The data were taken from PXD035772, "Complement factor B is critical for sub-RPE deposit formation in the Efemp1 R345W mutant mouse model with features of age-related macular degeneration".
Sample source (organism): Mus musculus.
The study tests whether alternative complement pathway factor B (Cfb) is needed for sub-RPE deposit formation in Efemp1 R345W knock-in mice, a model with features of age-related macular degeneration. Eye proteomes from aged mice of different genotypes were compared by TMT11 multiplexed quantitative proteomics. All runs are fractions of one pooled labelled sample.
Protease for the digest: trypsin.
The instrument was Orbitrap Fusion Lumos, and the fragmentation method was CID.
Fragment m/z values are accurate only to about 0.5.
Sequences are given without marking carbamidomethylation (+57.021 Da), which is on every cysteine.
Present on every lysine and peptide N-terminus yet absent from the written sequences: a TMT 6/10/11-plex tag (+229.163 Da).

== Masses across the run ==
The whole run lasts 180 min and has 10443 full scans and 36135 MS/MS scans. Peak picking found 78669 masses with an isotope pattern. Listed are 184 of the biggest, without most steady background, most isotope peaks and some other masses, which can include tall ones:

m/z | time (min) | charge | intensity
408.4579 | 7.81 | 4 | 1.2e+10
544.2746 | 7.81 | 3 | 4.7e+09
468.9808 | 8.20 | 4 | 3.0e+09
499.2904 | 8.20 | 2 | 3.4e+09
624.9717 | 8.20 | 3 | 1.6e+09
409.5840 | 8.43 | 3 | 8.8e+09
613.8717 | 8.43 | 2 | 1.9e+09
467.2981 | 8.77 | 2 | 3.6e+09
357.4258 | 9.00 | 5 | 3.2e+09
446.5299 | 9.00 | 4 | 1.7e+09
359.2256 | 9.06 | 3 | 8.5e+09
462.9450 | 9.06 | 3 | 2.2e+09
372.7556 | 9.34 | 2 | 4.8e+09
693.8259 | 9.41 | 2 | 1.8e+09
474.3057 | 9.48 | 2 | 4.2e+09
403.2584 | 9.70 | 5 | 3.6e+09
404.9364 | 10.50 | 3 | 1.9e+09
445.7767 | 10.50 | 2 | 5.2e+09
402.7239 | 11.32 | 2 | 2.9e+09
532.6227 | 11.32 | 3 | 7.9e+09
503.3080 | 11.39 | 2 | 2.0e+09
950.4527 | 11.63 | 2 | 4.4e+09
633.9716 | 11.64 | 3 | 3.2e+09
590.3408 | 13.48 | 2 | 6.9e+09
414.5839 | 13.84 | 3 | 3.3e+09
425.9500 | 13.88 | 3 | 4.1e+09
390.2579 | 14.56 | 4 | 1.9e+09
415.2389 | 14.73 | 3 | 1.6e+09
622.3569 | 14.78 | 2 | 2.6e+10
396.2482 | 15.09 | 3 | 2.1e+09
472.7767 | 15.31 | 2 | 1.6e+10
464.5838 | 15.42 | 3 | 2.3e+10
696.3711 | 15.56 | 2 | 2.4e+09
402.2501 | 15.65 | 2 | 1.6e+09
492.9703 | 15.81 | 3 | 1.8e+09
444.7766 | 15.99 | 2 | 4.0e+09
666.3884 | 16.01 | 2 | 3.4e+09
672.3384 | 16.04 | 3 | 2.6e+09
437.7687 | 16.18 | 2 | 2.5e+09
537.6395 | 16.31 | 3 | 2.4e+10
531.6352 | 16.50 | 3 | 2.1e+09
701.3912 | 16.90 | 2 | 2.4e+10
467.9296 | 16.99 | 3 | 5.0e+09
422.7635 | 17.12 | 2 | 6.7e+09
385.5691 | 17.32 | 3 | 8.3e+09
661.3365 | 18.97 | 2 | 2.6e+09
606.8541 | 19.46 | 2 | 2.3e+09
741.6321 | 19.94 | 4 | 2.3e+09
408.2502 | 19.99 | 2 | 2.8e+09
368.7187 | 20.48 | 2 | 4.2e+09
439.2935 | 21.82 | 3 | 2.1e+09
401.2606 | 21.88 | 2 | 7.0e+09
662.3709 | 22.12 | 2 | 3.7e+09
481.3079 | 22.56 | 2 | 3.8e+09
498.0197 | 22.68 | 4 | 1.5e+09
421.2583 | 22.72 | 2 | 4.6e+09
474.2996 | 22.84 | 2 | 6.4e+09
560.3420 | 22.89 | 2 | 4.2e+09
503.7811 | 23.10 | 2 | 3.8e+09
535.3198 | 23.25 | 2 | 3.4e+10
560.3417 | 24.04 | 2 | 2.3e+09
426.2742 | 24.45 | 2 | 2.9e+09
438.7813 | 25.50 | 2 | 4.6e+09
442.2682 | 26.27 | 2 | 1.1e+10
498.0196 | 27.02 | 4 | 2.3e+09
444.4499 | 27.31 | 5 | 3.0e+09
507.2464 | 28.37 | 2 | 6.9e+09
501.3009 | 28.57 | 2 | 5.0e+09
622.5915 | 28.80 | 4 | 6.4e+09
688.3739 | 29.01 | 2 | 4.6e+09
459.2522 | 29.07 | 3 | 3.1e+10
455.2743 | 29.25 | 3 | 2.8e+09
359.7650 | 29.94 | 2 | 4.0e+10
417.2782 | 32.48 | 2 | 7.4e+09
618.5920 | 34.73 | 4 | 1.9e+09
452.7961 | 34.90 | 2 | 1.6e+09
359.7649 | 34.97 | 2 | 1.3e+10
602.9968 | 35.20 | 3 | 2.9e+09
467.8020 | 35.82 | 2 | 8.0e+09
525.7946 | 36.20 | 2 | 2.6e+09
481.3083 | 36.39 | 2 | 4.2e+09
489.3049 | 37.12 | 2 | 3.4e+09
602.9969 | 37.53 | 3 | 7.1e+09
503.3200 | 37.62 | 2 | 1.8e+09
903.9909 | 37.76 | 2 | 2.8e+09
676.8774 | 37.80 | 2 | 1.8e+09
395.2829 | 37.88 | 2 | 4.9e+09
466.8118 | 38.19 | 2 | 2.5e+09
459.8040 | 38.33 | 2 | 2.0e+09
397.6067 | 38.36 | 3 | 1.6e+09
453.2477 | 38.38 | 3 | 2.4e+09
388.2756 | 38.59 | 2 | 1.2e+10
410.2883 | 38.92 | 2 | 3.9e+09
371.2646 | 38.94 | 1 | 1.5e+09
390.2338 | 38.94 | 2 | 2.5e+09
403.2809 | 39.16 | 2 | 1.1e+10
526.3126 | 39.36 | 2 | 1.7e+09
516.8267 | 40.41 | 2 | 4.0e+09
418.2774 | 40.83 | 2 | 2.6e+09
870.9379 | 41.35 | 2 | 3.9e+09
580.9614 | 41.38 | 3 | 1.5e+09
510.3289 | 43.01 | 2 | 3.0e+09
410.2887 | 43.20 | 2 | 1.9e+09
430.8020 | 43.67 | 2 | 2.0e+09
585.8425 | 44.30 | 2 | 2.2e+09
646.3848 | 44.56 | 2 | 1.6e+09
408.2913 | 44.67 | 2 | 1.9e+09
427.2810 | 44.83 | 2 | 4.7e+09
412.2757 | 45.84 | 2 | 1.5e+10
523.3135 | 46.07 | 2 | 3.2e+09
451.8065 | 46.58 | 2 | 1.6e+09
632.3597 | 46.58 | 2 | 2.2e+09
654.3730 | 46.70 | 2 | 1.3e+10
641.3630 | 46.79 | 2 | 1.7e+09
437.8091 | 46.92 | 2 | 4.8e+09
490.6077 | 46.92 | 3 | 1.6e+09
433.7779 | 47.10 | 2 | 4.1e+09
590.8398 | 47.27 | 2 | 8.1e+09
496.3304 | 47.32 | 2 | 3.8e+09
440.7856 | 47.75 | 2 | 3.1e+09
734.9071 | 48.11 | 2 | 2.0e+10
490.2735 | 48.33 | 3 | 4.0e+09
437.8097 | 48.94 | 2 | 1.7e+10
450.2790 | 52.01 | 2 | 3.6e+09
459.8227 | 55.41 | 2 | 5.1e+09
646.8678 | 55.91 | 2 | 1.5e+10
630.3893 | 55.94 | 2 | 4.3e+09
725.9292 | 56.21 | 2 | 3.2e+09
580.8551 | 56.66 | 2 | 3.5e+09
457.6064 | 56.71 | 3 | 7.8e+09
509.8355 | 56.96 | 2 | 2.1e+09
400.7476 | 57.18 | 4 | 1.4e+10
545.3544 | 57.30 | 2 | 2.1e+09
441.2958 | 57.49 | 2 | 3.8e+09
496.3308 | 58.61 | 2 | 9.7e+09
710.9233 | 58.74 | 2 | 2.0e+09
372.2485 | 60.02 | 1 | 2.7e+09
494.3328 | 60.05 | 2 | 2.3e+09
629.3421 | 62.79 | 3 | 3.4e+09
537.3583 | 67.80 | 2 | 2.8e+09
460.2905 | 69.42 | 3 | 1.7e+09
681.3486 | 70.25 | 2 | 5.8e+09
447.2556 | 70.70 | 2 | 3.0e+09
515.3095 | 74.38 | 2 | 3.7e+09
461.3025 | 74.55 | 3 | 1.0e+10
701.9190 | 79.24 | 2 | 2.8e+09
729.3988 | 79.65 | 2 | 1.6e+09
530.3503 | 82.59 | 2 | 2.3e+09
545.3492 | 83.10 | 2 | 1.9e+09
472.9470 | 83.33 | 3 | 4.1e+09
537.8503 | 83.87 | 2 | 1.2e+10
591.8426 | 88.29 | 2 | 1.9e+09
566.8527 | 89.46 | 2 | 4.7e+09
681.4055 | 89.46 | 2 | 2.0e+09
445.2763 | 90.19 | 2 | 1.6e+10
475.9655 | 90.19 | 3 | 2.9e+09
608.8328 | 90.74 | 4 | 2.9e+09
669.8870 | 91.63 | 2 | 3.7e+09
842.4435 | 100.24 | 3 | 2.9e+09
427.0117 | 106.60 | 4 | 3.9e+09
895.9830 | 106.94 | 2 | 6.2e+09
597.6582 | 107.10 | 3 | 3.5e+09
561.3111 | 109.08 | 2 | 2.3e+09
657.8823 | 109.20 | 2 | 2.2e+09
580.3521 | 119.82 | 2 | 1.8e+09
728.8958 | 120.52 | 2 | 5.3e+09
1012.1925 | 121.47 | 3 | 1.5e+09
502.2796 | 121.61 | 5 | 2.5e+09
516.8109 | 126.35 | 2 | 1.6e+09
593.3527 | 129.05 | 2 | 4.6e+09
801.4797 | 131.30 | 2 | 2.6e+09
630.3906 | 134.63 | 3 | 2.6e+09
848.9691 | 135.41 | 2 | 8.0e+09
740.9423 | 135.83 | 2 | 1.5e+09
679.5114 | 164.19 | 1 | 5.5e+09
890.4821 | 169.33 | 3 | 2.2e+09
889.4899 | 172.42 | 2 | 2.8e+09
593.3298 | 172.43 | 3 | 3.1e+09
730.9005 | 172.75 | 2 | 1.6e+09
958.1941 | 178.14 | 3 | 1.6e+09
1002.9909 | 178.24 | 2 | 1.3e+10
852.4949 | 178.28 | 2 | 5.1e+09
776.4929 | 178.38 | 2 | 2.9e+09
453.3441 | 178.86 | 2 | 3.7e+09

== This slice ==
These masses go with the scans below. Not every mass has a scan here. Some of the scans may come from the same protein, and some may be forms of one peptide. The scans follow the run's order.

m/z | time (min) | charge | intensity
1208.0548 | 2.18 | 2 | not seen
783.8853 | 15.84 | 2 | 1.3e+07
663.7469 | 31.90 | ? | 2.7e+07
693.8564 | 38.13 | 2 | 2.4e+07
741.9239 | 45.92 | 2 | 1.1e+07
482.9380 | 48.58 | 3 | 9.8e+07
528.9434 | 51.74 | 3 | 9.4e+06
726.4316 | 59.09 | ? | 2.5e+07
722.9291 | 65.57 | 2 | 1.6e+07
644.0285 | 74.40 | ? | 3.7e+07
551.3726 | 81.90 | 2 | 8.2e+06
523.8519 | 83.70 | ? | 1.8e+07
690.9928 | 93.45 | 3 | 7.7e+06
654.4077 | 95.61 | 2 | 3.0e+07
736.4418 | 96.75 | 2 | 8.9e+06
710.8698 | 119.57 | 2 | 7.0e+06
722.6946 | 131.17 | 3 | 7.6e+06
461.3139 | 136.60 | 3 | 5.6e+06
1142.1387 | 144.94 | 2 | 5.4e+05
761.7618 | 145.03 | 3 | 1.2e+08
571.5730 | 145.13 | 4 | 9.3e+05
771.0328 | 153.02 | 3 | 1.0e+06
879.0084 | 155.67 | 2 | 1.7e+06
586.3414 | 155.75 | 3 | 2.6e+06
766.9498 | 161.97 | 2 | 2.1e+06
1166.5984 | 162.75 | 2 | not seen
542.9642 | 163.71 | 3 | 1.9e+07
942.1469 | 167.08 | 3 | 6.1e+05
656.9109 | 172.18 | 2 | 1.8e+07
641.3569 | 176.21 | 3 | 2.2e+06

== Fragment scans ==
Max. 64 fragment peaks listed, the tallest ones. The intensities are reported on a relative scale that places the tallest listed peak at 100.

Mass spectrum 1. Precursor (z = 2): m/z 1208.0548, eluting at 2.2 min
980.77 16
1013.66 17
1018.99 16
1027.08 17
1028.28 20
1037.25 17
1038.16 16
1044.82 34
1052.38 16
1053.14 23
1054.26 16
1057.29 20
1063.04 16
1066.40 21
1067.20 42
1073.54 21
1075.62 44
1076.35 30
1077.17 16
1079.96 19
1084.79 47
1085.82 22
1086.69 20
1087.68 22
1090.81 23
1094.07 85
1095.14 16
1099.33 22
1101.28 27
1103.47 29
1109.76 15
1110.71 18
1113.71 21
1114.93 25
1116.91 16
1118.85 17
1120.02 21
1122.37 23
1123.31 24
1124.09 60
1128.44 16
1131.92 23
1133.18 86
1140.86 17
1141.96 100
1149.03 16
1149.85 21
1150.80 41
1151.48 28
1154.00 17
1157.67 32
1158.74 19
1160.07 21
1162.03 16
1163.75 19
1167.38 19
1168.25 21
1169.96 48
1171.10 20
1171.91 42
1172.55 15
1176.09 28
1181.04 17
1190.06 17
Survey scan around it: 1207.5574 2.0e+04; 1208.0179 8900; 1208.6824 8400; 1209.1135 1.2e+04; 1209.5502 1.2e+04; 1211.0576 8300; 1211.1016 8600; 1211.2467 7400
Labelled peaks: no ion series assigned
Assignment: unidentified

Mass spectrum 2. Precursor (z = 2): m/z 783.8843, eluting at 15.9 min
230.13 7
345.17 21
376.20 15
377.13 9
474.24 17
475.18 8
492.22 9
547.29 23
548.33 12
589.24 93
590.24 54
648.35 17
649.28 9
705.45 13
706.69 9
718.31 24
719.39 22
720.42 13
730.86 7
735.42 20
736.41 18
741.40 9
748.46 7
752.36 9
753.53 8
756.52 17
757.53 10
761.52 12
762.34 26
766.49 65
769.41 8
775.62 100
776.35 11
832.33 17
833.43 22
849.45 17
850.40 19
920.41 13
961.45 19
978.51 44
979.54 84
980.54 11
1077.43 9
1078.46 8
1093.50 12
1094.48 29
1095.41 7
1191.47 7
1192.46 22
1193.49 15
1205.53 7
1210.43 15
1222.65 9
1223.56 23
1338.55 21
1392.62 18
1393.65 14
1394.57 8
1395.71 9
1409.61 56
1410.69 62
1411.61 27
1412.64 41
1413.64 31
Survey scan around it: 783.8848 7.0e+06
Labelled peaks:
376.20	y1 +K
547.29	y3 +GN
648.35	y4 +T
735.42	y5 +S
849.45	y6 +N
978.51	y7 +E
1093.50	y8 +D
1222.65	y9 +E
345.17	b1 +D
474.24	b2 +E
589.24	b3 +D
718.31	b4 +E
832.33	b5 +N
1077.43	b8 +STG
1191.47	b9 +N
961.45	y7-NH3
1205.53	y9-NH3
649.28	y4 isotope
1078.46	b8 isotope
Assignment: DEDENSTGNK
P(correct): 0.99
Alternative assignments: none

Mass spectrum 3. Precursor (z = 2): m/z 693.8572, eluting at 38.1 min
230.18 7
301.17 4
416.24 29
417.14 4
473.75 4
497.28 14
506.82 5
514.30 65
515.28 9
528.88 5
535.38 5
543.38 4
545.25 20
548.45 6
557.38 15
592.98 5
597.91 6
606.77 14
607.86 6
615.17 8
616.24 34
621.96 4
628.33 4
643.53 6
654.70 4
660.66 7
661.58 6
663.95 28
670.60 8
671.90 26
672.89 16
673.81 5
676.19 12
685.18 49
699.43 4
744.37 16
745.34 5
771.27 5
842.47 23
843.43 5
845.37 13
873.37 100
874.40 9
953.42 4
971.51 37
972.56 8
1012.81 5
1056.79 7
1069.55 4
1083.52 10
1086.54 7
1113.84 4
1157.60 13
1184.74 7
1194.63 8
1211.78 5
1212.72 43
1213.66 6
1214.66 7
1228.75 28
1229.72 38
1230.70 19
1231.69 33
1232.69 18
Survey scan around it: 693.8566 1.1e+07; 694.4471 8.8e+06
Labelled peaks:
514.30	y4
842.47	y7 +AQE
971.51	y8 +E
1086.54	y9 +D
301.17	b1 +A
416.24	b2 +D
545.25	b3 +E
616.24	b4 +A
744.37	b5 +Q
873.37	b6 +E
1083.52	b8 +PL
1212.72	b9 +E
497.28	y4-NH3
1069.55	y9-NH3
1194.63	b9-H2O
845.37	a6
685.18	prec-H2O^2+
515.28	y4 isotope
745.34	b5 isotope
843.43	y7 isotope
874.40	b6 isotope
972.56	y8 isotope
1213.66	b9 isotope
Assignment: ADEAQEPLER
P(correct): 0.99
Alternative assignments: none

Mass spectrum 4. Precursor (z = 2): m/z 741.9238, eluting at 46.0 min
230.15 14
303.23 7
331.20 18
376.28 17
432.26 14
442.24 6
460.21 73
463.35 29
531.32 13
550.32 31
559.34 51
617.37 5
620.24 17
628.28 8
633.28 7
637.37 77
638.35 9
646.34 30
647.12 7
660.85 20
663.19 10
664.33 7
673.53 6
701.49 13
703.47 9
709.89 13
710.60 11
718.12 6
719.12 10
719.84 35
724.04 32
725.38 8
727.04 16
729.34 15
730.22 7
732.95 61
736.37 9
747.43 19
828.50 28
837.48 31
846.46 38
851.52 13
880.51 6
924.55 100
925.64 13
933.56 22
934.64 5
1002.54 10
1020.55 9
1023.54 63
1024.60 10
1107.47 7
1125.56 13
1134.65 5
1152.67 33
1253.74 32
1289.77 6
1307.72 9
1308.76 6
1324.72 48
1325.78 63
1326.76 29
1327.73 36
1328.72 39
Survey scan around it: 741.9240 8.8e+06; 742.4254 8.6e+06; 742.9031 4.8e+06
Labelled peaks:
376.28	y1 +K
463.35	y2 +S
550.32	y3 +S
637.37	y4 +S
736.37	y5 +V
837.48	y6 +T
924.55	y7 +S
1023.54	y8 +V
1152.67	y9 +E
331.20	b1 +T
460.21	b2 +E
559.34	b3 +V
646.34	b4 +S
747.43	b5 +T
846.46	b6 +V
933.56	b7 +S
1020.55	b8 +S
1107.47	b9 +S
620.24	y4-NH3
1134.65	y9-H2O
442.24	b2-H2O
628.28	b4-H2O
729.34	b5-H2O
828.50	b6-H2O
1002.54	b8-H2O
303.23	a1
432.26	a2
531.32	a3
732.95	prec-H2O^2+
638.35	y4 isotope
730.22	b5-H2O isotope
925.64	y7 isotope
934.64	b7 isotope
1024.60	y8 isotope
Assignment: TEVSTVSSSK
P(correct): 0.99
Alternative assignments: none

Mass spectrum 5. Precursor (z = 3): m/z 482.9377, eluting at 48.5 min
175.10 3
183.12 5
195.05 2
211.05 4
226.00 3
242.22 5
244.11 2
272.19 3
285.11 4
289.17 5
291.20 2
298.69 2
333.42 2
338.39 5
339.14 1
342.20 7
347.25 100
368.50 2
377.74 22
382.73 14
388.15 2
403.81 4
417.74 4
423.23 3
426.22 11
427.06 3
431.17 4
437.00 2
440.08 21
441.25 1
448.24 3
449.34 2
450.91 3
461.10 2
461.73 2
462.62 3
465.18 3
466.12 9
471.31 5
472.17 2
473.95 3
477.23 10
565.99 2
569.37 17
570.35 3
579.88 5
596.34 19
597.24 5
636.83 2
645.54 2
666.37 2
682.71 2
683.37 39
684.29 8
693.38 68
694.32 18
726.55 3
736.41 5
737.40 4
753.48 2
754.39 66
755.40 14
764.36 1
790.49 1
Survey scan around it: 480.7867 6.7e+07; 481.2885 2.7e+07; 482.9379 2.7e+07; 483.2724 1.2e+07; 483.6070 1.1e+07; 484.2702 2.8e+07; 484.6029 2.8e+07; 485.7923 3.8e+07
Labelled peaks:
175.10	y1 +R
683.37	y7
342.20	y7^2+
382.73	b5^2+
440.08	b6^2+ +D
636.83	b11^2+
477.23	prec-H2O^3+
684.29	y7 isotope
Assignment: RPPPSDGPPAAR
P(correct): 0.50
Alternative assignments: none

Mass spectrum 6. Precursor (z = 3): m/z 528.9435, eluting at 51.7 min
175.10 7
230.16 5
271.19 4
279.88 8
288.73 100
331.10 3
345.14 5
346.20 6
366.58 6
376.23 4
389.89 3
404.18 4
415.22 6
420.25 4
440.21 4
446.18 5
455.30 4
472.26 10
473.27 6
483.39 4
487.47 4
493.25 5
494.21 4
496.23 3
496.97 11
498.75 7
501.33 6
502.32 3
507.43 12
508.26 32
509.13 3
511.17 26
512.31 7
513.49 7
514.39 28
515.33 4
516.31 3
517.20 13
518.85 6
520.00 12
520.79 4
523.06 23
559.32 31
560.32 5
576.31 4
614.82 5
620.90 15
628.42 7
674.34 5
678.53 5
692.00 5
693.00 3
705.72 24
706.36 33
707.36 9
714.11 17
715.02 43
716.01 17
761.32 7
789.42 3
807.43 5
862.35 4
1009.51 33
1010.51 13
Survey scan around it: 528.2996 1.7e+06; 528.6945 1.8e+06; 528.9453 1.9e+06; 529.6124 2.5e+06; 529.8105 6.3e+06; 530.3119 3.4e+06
Labelled peaks:
175.10	y1 +R
331.10	y2 +R
576.31	y5 +SGT
288.73	y5^2+
346.20	y6^2+ +D
389.89	y7^2+ +S
440.21	y8^2+ +T
620.90	y11^2+ +TLF
345.14	b1 +D
446.18	b2 +T
559.32	b3 +L
706.36	b4 +F
807.43	b5 +T
1009.51	b7 +SD
705.72	b11^2+
415.22	y3-NH3
472.26	y4-NH3
789.42	b5-H2O
523.06	prec-H2O^3+
560.32	b3 isotope
707.36	b4 isotope
1010.51	b7 isotope
Assignment: DTLFTSDSGTRR
P(correct): 0.99
Alternative assignments: none

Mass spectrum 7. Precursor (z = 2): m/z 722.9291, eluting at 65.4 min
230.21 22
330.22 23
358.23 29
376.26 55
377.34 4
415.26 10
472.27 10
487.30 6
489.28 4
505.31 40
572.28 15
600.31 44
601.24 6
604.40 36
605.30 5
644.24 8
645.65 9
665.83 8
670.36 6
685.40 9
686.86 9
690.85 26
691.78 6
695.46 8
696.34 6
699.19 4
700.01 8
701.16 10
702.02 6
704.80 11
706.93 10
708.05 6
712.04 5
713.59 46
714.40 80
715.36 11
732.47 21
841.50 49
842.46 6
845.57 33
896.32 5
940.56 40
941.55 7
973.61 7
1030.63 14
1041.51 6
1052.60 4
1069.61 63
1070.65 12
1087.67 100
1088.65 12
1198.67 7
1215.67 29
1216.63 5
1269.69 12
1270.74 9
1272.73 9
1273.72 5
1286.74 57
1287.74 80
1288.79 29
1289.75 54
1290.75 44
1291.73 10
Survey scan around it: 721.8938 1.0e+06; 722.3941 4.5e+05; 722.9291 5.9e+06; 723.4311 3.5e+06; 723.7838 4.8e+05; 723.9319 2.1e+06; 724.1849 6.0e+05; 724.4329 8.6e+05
Labelled peaks:
376.26	y1 +K
505.31	y2 +E
604.40	y3 +V
732.47	y4 +Q
845.57	y5 +L
973.61	y6 +Q
1030.63	y7 +G
1087.67	y8 +G
358.23	b1 +Q
415.26	b2 +G
472.27	b3 +G
600.31	b4 +Q
841.50	b6 +LQ
940.56	b7 +V
1069.61	b8 +E
695.46	b5-H2O
1052.60	b8-NH3
330.22	a1
685.40	a5
1041.51	a8
714.40	prec-H2O^2+
377.34	y1 isotope
601.24	b4 isotope
605.30	y3 isotope
842.46	b6 isotope
941.55	b7 isotope
1088.65	y8 isotope
Assignment: QGGQLQVEK
P(correct): 0.99
Alternative assignments: none

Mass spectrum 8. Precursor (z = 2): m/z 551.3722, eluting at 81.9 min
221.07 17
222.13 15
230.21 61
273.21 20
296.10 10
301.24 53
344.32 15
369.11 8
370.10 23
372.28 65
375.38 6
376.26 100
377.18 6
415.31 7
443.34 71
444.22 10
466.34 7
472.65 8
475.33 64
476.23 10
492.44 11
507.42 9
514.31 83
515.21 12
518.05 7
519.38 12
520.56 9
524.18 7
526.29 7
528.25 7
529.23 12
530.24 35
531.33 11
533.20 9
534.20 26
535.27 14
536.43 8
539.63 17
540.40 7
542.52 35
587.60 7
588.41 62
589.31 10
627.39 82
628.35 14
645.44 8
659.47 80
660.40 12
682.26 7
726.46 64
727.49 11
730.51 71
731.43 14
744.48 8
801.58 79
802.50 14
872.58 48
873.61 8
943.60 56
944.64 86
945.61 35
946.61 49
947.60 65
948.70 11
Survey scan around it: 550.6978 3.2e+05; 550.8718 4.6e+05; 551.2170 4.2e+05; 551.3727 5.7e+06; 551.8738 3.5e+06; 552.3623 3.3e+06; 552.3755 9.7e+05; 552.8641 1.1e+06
Labelled peaks:
376.26	y1 +K
475.33	y2 +V
588.41	y3 +L
659.47	y4 +A
730.51	y5 +A
801.58	y6 +A
301.24	b1 +A
372.28	b2 +A
443.34	b3 +A
514.31	b4 +A
627.39	b5 +L
726.46	b6 +V
273.21	a1
344.32	a2
415.31	a3
542.52	prec-H2O^2+
377.18	y1 isotope
444.22	b3 isotope
476.23	y2 isotope
515.21	b4 isotope
589.31	y3 isotope
628.35	b5 isotope
660.40	y4 isotope
727.49	b6 isotope
731.43	y5 isotope
802.50	y6 isotope
Assignment: AAAALVK
P(correct): 0.99
Alternative assignments: none

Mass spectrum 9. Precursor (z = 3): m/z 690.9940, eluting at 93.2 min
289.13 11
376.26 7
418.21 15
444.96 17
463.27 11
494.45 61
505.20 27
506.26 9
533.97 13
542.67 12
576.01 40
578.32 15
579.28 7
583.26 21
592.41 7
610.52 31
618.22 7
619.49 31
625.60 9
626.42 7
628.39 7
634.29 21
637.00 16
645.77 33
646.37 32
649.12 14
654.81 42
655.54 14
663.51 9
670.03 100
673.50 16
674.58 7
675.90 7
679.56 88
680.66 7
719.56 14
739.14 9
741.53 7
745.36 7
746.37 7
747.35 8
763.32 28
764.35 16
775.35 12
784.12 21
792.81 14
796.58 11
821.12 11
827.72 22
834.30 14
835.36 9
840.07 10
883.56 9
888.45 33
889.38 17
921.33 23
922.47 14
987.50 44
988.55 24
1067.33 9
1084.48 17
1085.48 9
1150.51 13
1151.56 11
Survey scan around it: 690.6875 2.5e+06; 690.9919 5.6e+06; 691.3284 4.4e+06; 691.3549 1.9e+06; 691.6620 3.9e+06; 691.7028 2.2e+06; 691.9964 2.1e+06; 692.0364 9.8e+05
Labelled peaks:
289.13	y2 +NR
418.21	y3 +E
505.20	y4 +S
634.29	y5 +E
763.32	y6 +E
834.30	y7 +A
921.33	y8 +S
1084.48	y9 +Y
542.67	y9^2+
592.41	y10^2+ +V
649.12	y11^2+ +I
646.37	b4
775.35	b5 +E
888.45	b6 +I
987.50	b7 +V
494.45	b7^2+
1150.51	b8 +Y
576.01	b8^2+
619.49	b9^2+ +S
654.81	b10^2+ +A
719.56	b11^2+ +E
784.12	b12^2+ +E
827.72	b13^2+ +S
745.36	y6-H2O
583.26	y10-H2O^2+
628.39	b4-H2O
610.52	b9-H2O^2+
645.77	b10-H2O^2+
747.35	a5
506.26	y4 isotope
764.35	y6 isotope
835.36	y7 isotope
889.38	b6 isotope
922.47	y8 isotope
988.55	b7 isotope
1085.48	y9 isotope
1151.56	b8 isotope
Assignment: TEEGEIVYSAEESENR
P(correct): 0.99
Alternative assignments: none

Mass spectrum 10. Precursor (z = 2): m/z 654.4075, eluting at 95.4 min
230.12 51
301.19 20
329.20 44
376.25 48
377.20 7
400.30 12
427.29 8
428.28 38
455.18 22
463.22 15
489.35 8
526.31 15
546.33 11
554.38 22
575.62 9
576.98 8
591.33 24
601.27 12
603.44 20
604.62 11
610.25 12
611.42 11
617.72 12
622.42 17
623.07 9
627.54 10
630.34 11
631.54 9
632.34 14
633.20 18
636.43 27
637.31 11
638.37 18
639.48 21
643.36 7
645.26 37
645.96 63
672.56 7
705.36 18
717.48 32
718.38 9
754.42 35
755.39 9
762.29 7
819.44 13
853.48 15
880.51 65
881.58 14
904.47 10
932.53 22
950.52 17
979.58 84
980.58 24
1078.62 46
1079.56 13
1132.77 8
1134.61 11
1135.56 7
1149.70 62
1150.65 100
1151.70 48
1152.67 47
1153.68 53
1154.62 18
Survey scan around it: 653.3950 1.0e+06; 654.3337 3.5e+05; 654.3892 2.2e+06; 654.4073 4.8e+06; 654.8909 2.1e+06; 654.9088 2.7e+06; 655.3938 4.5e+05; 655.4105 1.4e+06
Labelled peaks:
376.25	y1 +K
489.35	y2 +I
546.33	y3 +G
603.44	y4 +G
717.48	y5 +N
880.51	y6 +Y
979.58	y7 +V
329.20	b1 +V
428.28	b2 +V
591.33	b3 +Y
705.36	b4 +N
762.29	b5 +G
819.44	b6 +G
932.53	b7 +I
301.19	a1
400.30	a2
645.26	prec-H2O^2+
377.20	y1 isotope
718.38	y5 isotope
881.58	y6 isotope
980.58	y7 isotope
Assignment: VVYNGGIK
P(correct): 0.99
Alternative assignments: none

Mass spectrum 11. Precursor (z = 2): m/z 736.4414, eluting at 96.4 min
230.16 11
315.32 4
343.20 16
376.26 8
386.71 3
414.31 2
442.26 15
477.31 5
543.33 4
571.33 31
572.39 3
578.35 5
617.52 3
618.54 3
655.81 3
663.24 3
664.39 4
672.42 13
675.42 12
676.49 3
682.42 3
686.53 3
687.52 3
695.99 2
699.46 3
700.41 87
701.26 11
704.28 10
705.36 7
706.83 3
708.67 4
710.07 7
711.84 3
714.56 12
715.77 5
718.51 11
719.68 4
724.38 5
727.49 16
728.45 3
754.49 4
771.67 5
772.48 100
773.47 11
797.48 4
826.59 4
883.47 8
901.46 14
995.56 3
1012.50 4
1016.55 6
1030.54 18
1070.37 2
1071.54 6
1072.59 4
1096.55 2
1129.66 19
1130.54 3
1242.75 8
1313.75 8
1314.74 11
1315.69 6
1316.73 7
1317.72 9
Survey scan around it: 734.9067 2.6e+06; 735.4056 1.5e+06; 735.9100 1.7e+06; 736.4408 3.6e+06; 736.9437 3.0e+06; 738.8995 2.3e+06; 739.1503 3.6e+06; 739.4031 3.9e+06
Labelled peaks:
376.26	y1 +K
477.31	y2 +T
578.35	y3 +T
675.42	y4 +P
772.48	y5 +P
386.71	y5^2+
901.46	y6 +E
1030.54	y7 +E
1129.66	y8 +V
343.20	b1 +L
442.26	b2 +V
571.33	b3 +E
700.41	b4 +E
797.48	b5 +P
995.56	b7 +PT
1096.55	b8 +T
754.49	y5-H2O
883.47	y6-H2O
1012.50	y7-H2O
682.42	b4-H2O
315.32	a1
414.31	a2
543.33	a3
672.42	a4
727.49	prec-H2O^2+
572.39	b3 isotope
676.49	y4 isotope
701.26	b4 isotope
773.47	y5 isotope
1130.54	y8 isotope
Assignment: LVEEPPTTK
P(correct): 0.99
Alternative assignments: none

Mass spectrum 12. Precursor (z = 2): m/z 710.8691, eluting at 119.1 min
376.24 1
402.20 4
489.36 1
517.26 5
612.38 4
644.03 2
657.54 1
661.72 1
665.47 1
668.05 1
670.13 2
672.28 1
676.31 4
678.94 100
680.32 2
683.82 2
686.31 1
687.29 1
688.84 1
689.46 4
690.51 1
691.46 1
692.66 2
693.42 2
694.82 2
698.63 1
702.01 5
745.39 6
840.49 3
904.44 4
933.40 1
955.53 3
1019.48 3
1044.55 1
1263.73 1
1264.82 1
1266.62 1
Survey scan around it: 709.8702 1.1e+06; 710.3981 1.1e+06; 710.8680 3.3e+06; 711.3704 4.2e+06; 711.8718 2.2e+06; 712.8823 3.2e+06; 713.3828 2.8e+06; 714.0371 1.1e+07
Labelled peaks:
402.20	y3 +LNR
517.26	y4 +D
745.39	y6 +LD
676.31	b4
904.44	b6 +LD
1019.48	b7 +D
702.01	prec-H2O^2+
Assignment: M(ox)LADLDDLNR
P(correct): 0.90
Alternative assignments: none

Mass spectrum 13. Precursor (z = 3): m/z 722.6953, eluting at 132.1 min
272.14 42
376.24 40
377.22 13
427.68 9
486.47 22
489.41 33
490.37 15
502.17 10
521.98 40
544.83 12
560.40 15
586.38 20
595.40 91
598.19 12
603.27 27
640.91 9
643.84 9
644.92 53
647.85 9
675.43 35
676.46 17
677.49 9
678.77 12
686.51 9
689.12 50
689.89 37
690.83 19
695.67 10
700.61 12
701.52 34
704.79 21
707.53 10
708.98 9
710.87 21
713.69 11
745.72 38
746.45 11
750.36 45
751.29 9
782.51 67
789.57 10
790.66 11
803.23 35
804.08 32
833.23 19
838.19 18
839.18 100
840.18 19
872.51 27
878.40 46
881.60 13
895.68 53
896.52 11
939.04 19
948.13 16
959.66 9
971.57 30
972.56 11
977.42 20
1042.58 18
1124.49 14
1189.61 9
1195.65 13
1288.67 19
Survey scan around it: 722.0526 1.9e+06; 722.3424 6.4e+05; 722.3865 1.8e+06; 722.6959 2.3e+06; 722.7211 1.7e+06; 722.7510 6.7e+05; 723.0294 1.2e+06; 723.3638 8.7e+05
Labelled peaks:
272.14	y2 +PR
502.17	y4 +DD
603.27	y5 +T
750.36	y6 +F
878.40	y7 +Q
977.42	y8 +V
489.41	y8^2+
1124.49	y9 +M(ox)
1195.65	y10 +A
598.19	y10^2+
647.85	y11^2+ +V
586.38	b4
872.51	b7 +GTQ
971.57	b8 +V
1042.58	b9 +A
521.98	b9^2+
1189.61	b10 +M(ox)
595.40	b10^2+
1288.67	b11 +V
644.92	b11^2+
708.98	b12^2+ +Q
782.51	b13^2+ +F
833.23	b14^2+ +T
948.13	b16^2+ +DD
881.60	b15-H2O^2+
939.04	b16-H2O^2+
751.29	y6 isotope
972.56	b8 isotope
Assignment: IGADGTQVAM(ox)VQFTDDPR
P(correct): 0.99
Alternative assignments: none

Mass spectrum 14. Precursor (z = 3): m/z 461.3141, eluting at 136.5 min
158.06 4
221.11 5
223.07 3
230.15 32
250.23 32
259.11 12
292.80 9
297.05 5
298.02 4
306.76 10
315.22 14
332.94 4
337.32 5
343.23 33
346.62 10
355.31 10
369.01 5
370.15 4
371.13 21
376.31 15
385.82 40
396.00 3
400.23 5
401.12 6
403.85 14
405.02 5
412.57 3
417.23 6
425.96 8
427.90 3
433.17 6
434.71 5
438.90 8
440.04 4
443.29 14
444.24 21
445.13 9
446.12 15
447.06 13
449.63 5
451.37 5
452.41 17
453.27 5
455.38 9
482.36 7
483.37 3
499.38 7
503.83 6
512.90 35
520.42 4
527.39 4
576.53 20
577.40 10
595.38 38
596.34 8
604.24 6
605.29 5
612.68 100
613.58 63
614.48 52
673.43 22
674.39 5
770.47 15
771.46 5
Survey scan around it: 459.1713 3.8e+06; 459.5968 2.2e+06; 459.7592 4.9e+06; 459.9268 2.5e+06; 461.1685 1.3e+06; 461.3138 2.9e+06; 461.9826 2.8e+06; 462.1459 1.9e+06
Labelled peaks:
376.31	y1 +K
576.53	y3 +LS
673.43	y4 +P
337.32	y4^2+
770.47	y5 +P
385.82	y5^2+
520.42	y7^2+ +RL
343.23	b1 +L
499.38	b2 +R
250.23	b2^2+
306.76	b3^2+ +L
355.31	b4^2+ +P
403.85	b5^2+ +P
503.83	b7^2+ +LS
482.36	b2-NH3
595.38	b3-NH3
315.22	a1
455.38	prec-H2O^3+
577.40	y3 isotope
596.34	b3-NH3 isotope
674.39	y4 isotope
771.46	y5 isotope
Assignment: LRLPPLSK
P(correct): 0.99
Alternative assignments: none

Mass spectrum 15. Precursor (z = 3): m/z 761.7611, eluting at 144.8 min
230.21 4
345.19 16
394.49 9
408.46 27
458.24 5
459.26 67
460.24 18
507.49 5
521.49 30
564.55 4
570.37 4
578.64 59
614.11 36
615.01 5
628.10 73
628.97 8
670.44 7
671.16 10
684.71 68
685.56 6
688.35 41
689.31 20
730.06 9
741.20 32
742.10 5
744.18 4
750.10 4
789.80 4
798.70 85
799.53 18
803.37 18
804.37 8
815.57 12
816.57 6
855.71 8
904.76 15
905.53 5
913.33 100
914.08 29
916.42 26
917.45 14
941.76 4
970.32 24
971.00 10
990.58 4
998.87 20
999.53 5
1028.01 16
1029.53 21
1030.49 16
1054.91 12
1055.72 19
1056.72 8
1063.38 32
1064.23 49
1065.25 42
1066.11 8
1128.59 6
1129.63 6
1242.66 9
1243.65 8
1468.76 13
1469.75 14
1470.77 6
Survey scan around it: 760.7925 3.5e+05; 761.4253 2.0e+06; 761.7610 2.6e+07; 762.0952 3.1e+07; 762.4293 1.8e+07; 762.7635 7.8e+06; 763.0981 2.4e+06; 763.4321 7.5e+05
Labelled peaks:
459.26	y4
230.21	y4^2+
688.35	y6 +ND
803.37	y7 +D
916.42	y8 +L
1029.53	y9 +L
1128.59	y10 +V
1242.66	y11 +N
1468.76	y13 +PE
970.32	y15^2+ +LK
345.19	b1 +D
458.24	b2 +L
815.57	b3 +K
408.46	b3^2+
521.49	b5^2+ +PE
578.64	b6^2+ +N
628.10	b7^2+ +V
684.71	b8^2+ +L
741.20	b9^2+ +L
798.70	b10^2+ +D
855.71	b11^2+ +N
941.76	b13^2+ +DG
998.87	b14^2+ +N
1054.91	b15^2+ +I
670.44	y6-H2O
913.33	b12^2+ or y14^2+
460.24	y4 isotope
689.31	y6 isotope
804.37	y7 isotope
816.57	b3 isotope
917.45	y8 isotope
1030.49	y9 isotope
1243.65	y11 isotope
1469.75	y13 isotope
Assignment: DLKPENVLLDNDGNIR
P(correct): 0.99
Alternative assignments: none

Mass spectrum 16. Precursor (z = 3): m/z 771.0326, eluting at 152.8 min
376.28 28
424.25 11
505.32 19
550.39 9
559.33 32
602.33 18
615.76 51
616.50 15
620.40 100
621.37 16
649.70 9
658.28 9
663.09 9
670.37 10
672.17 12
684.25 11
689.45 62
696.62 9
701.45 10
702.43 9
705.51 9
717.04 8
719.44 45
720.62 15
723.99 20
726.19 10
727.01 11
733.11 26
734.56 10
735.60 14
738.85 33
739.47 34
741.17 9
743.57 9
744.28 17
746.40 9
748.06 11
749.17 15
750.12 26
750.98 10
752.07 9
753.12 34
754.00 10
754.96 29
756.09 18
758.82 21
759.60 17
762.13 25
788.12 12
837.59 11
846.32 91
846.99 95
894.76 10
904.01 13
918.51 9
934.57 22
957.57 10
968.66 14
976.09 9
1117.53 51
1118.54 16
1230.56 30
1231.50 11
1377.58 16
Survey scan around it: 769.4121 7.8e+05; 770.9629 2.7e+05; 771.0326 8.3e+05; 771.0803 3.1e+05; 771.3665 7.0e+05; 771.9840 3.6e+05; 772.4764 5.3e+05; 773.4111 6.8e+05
Labelled peaks:
376.28	y1 +K
505.32	y2 +E
620.40	y3 +D
719.44	y4 +V
424.25	y5^2+ +Q
934.57	y6 +S
1117.53	b7
559.33	b7^2+
1230.56	b8 +L
615.76	b8^2+
1377.58	b9 +F
689.45	b9^2+
733.11	b10^2+ +S
846.32	b12^2+ +QV
904.01	b13^2+ +D
968.66	b14^2+ +E
602.33	y3-H2O
701.45	y4-H2O
550.39	b7-H2O^2+
723.99	b10-H2O^2+
837.59	b12-H2O^2+
621.37	y3 isotope
720.62	y4 isotope
1118.54	b7 isotope
1231.50	b8 isotope
Assignment: YM(ox)ADM(ox)DELFSQVDEK
P(correct): 0.99
Alternative assignments: none

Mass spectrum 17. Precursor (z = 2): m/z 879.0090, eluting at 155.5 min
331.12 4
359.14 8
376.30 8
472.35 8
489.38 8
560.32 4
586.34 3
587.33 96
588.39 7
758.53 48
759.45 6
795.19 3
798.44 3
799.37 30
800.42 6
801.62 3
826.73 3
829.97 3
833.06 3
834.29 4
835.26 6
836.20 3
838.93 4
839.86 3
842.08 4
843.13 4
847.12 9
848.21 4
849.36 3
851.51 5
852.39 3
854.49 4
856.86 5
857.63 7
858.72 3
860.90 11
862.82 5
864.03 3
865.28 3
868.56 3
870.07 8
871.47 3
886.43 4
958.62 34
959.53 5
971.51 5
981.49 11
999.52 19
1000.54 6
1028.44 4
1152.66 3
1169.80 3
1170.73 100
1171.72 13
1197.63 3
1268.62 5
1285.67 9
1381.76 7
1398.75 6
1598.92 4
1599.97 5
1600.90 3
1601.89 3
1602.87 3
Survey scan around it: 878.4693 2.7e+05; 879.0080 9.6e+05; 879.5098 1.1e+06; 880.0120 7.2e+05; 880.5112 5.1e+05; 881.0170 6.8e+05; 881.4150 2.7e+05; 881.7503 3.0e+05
Labelled peaks:
376.30	y1 +K
489.38	y2 +I
560.32	y3 +A
758.53	y5 +PT
958.62	y7 +SI
1170.73	y9 +PD
1285.67	y10 +D
1398.75	y11 +I
359.14	b1 +E
587.33	b3 +ID
799.37	b5 +PD
886.43	b6 +S
999.52	b7 +I
1197.63	b9 +PT
1268.62	b10 +A
854.49	y6-NH3
1152.66	y9-H2O
868.56	b6-H2O
981.49	b7-H2O
331.12	a1
971.51	a7
870.07	prec-H2O^2+
588.39	b3 isotope
759.45	y5 isotope
800.42	b5 isotope
959.53	y7 isotope
1000.54	b7 isotope
1171.72	y9 isotope
Assignment: EIDPDSIPTAIK
P(correct): 0.99
Alternative assignments: none

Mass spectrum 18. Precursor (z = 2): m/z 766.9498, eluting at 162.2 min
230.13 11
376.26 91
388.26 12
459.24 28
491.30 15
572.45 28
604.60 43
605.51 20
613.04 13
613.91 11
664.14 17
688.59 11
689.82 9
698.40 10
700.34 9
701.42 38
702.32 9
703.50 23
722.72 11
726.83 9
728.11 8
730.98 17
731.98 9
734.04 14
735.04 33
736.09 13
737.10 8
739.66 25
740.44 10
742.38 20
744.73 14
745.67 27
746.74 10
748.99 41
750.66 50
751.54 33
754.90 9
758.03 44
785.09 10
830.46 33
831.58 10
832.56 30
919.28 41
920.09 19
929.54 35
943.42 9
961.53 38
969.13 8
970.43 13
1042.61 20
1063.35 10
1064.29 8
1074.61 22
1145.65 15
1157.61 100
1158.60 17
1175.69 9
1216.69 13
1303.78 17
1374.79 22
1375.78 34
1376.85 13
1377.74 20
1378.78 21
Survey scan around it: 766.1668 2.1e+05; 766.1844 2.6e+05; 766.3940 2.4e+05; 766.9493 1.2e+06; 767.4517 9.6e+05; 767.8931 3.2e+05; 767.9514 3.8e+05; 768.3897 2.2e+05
Labelled peaks:
376.26	y1 +K
491.30	y2 +D
703.50	y4 +VL
832.56	y5 +E
961.53	y6 +E
1074.61	y7 +L
1145.65	y8 +A
1216.69	y9 +A
388.26	b2 +SA
459.24	b3 +A
572.45	b4 +L
701.42	b5 +E
830.46	b6 +E
929.54	b7 +V
1042.61	b8 +L
1157.61	b9 +D
758.03	prec-H2O^2+
702.32	b5 isotope
831.58	b6 isotope
1158.60	b9 isotope
Assignment: SAALEEVLDK
P(correct): 0.99
Alternative assignments: none

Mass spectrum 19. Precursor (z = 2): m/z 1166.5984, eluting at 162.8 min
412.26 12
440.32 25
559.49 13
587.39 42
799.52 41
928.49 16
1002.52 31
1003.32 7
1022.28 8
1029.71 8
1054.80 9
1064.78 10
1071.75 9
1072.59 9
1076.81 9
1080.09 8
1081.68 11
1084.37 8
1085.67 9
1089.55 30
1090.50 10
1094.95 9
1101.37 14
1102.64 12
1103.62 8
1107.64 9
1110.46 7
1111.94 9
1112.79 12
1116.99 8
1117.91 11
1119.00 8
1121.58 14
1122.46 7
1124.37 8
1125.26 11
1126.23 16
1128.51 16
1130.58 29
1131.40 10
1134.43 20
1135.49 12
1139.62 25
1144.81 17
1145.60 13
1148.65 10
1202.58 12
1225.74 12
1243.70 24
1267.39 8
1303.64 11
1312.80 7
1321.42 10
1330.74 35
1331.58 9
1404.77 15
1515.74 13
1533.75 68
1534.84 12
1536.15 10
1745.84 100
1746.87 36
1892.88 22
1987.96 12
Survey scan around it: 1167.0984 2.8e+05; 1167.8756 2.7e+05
Labelled peaks:
1002.52	y9
1089.55	y10 +S
1202.58	y11 +L
1303.64	y12 +T
1404.77	y13 +T
1533.75	y14 +E
1745.84	y16 +PD
1892.88	y17 +F
440.32	b2 +PL
587.39	b3 +F
799.52	b5 +PD
928.49	b6 +E
1029.71	b7 +T
1130.58	b8 +T
1243.70	b9 +L
1330.74	b10 +S
1987.96	b16
1072.59	y10-NH3
1515.74	y14-H2O
1225.74	b9-H2O
1312.80	b10-H2O
412.26	a2
559.49	a3
1102.64	a8
1003.32	y9 isotope
1090.50	y10 isotope
1131.40	b8 isotope
1331.58	b10 isotope
1534.84	y14 isotope
1746.87	y16 isotope
Assignment: PLFPDETTLSPSQTEDVAR
P(correct): 0.99
Alternative assignments: none

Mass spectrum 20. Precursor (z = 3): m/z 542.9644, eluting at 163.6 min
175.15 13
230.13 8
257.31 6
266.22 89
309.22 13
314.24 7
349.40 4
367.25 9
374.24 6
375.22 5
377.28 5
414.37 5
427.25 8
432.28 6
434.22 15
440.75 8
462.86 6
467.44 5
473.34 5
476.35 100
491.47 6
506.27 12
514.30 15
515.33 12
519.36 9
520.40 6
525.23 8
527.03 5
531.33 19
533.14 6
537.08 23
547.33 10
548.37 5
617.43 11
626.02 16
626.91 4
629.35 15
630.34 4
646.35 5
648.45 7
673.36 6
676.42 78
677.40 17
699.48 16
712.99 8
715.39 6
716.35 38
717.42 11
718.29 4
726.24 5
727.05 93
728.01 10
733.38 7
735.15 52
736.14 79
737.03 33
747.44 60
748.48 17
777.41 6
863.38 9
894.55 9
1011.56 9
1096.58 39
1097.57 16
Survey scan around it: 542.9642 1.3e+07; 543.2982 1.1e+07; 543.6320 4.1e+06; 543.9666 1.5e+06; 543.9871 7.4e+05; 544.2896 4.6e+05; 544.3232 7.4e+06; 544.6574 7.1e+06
Labelled peaks:
175.15	y1 +R
531.33	y4 +SLR
266.22	y4^2+
646.35	y5 +D
733.38	y6 +S
367.25	y6^2+
440.75	y7^2+ +F
476.35	y8^2+ +A
626.02	y11^2+ +GLE
377.28	b1 +F
434.22	b2 +G
547.33	b3 +L
676.42	b4 +E
747.44	b5 +A
894.55	b6 +F
491.47	b7^2+ +S
1096.58	b8 +D
727.05	b11^2+ +SLR
314.24	y2-NH3
427.25	y3-NH3
514.30	y4-NH3
629.35	y5-NH3
715.39	y6-H2O
716.35	y6-NH3
519.36	a3
648.45	a4
537.08	prec-H2O^3+
548.37	b3 isotope
630.34	y5-NH3 isotope
677.40	b4 isotope
717.42	y6-NH3 isotope
748.48	b5 isotope
1097.57	b8 isotope
Assignment: FGLEAFSDSLRR
P(correct): 0.99
Alternative assignments: none

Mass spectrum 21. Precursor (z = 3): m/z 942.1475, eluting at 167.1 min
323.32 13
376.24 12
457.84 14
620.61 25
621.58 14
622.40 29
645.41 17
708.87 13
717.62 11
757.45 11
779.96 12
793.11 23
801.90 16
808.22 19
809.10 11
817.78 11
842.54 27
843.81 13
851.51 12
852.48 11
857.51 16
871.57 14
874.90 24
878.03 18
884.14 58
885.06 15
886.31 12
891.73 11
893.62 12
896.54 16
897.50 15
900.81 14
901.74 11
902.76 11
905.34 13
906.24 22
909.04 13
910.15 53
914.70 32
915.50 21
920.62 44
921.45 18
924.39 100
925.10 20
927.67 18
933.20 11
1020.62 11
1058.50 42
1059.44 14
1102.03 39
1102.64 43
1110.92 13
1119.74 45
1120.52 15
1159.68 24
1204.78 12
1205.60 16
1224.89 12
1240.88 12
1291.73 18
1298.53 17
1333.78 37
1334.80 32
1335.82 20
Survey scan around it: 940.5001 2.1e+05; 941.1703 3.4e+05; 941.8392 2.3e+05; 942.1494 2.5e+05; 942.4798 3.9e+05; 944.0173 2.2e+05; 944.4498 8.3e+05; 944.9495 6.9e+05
Labelled peaks:
376.24	y1 +K
645.41	y3 +IR
323.32	y3^2+
857.51	y5 +PD
914.70	y6 +G
457.84	y6^2+
1291.73	y9 +TFE
884.14	y13^2+
1020.62	y16^2+ +TGD
1102.03	y17^2+ +Y
1159.68	y18^2+ +D
622.40	b3 +NYD
886.31	b5 +YT
1058.50	b7 +GD
1205.60	b8 +F
1333.78	b9 +Q
891.73	b13^2+
896.54	y6-H2O
915.50	y6 isotope
1059.44	b7 isotope
1334.80	b9 isotope
Assignment: NYDYTGDFQTVTFEGPDIRK
P(correct): 0.99
Alternative assignments: none

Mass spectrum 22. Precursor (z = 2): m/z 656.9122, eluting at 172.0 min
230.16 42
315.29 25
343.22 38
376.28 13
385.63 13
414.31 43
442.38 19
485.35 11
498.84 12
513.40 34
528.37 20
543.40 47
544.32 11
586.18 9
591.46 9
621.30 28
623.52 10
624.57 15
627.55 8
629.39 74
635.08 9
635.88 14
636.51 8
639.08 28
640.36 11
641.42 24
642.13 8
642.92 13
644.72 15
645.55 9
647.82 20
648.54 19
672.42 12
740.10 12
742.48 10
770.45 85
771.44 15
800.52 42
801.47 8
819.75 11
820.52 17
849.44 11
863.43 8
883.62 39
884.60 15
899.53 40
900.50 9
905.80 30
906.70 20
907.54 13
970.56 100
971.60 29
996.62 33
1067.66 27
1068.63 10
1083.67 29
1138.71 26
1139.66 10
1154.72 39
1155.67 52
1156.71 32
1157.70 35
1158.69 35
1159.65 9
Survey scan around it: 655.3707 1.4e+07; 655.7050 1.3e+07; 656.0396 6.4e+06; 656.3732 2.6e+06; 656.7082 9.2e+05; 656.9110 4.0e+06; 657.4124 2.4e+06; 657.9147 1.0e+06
Labelled peaks:
543.40	y5
672.42	y6 +E
800.52	y7 +Q
899.53	y8 +V
970.56	y9 +A
343.22	b1 +L
414.31	b2 +A
513.40	b3 +V
641.42	b4 +Q
770.45	b5 +E
883.62	b6 +I
996.62	b7 +L
1067.66	b8 +A
1138.71	b9 +A
315.29	a1
485.35	a3
742.48	a5
647.82	prec-H2O^2+
544.32	y5 isotope
771.44	b5 isotope
801.47	y7 isotope
884.60	b6 isotope
900.50	y8 isotope
971.60	y9 isotope
1068.63	b8 isotope
1139.66	b9 isotope
Assignment: LAVQEILAAR
P(correct): 0.99
Alternative assignments: none

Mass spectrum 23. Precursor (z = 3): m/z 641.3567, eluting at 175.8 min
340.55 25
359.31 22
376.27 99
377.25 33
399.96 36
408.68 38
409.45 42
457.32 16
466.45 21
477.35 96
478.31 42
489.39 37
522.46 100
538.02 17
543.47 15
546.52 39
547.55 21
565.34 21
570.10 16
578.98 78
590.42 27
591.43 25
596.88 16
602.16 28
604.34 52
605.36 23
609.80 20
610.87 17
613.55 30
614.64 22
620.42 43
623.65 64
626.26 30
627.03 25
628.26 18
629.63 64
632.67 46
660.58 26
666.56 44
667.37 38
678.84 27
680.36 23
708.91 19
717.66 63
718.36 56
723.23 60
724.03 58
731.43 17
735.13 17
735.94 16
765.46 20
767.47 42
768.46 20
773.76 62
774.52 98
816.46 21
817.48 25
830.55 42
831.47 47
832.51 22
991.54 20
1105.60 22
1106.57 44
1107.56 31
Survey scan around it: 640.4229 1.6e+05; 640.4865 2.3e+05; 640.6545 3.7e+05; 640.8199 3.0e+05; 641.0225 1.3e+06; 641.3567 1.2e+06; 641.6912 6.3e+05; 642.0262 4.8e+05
Labelled peaks:
376.27	y1 +K
477.35	y2 +T
590.42	y3 +L
816.46	y5 +PE
466.45	y6^2+ +D
546.52	y7^2+ +C
604.34	b3 +IM(ox)N
830.55	b5 +LI
1105.60	b7 +CD
666.56	b9^2+ +PE
723.23	b10^2+ +L
773.76	b11^2+ +T
457.32	y6-H2O^2+
359.31	y1-NH3 or b4^2+
377.25	y1 isotope
478.31	y2 isotope
605.36	b3 isotope
Assignment: IM(ox)NLICDPELTK picked at isotope +1
P(correct): 0.95
Alternative assignments: none

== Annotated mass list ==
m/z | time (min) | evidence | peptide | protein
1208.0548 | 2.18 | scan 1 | unknown | -
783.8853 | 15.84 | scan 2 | DEDENSTGNK | Smarcc2
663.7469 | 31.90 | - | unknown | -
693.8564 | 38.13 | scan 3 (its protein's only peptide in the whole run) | ADEAQEPLER | Rnaseh2c (rests on one peptide)
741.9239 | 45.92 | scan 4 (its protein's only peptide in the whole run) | TEVSTVSSSK | Opn1sw (rests on one peptide)
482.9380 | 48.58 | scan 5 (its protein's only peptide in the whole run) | RPPPSDGPPAAR (uncertain) | Tnrc18, if the peptide is right (rests on one peptide)
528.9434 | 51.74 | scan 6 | DTLFTSDSGTRR | Col14a1
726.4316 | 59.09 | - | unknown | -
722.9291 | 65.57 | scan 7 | QGGQLQVEK | Fyco1
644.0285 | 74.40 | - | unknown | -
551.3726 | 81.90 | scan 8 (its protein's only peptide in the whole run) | AAAALVK | Rhbdf1 (rests on one peptide)
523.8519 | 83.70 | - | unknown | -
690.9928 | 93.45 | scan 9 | TEEGEIVYSAEESENR | Hnrnpll
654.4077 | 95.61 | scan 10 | VVYNGGIK | As3mt
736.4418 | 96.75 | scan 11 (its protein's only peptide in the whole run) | LVEEPPTTK | Rab32 (rests on one peptide)
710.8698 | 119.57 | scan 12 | M(ox)LADLDDLNR | Fyco1
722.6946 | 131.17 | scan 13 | IGADGTQVAM(ox)VQFTDDPR | Col14a1
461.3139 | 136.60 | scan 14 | LRLPPLSK | Grk1
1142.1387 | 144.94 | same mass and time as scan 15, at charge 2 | DLKPENVLLDNDGNIR | Grk1
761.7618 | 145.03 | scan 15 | DLKPENVLLDNDGNIR | Grk1
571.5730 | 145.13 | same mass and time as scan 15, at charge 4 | DLKPENVLLDNDGNIR | Grk1
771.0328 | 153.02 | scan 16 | YM(ox)ADM(ox)DELFSQVDEK | Stub1
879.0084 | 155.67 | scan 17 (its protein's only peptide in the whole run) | EIDPDSIPTAIK | Rsrc1 (rests on one peptide)
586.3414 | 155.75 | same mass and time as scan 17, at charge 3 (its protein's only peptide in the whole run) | EIDPDSIPTAIK | Rsrc1 (rests on one peptide)
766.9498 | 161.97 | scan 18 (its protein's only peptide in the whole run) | SAALEEVLDK | Xpo4 (rests on one peptide)
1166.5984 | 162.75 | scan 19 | PLFPDETTLSPSQTEDVAR | Susd2
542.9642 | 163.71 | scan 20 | FGLEAFSDSLRR | Rdh5
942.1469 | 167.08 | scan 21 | NYDYTGDFQTVTFEGPDIRK | Col14a1
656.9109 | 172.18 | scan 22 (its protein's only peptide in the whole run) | LAVQEILAAR | Ankrd33b (rests on one peptide)
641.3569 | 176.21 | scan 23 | IM(ox)NLICDPELTK picked at isotope +1 | Rdh5

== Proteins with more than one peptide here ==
- Scans 6, 13 and 21: 3 peptides of Collagen alpha-1(XIV) chain (Col14a1, Q80X19). These scans cover residues 1066-1083, 1122-1133 and 1333-1352 of its 1797 residues.
- Scans 7 and 12: 2 peptides of FYVE and coiled-coil domain-containing protein 1 (Fyco1, Q8VDC1). These scans cover residues 270-278 and 1082-1091 of its 1437 residues.
- Scans 14 and 15: 2 peptides of Rhodopsin kinase GRK1 (Grk1, Q9WVL4). These scans cover residues 39-46 and 317-332 of its 564 residues.
- Scans 20 and 23: 2 peptides of Retinol dehydrogenase 5 (Rdh5, O55240). These scans cover residues 180-191 and 252-263 of its 318 residues.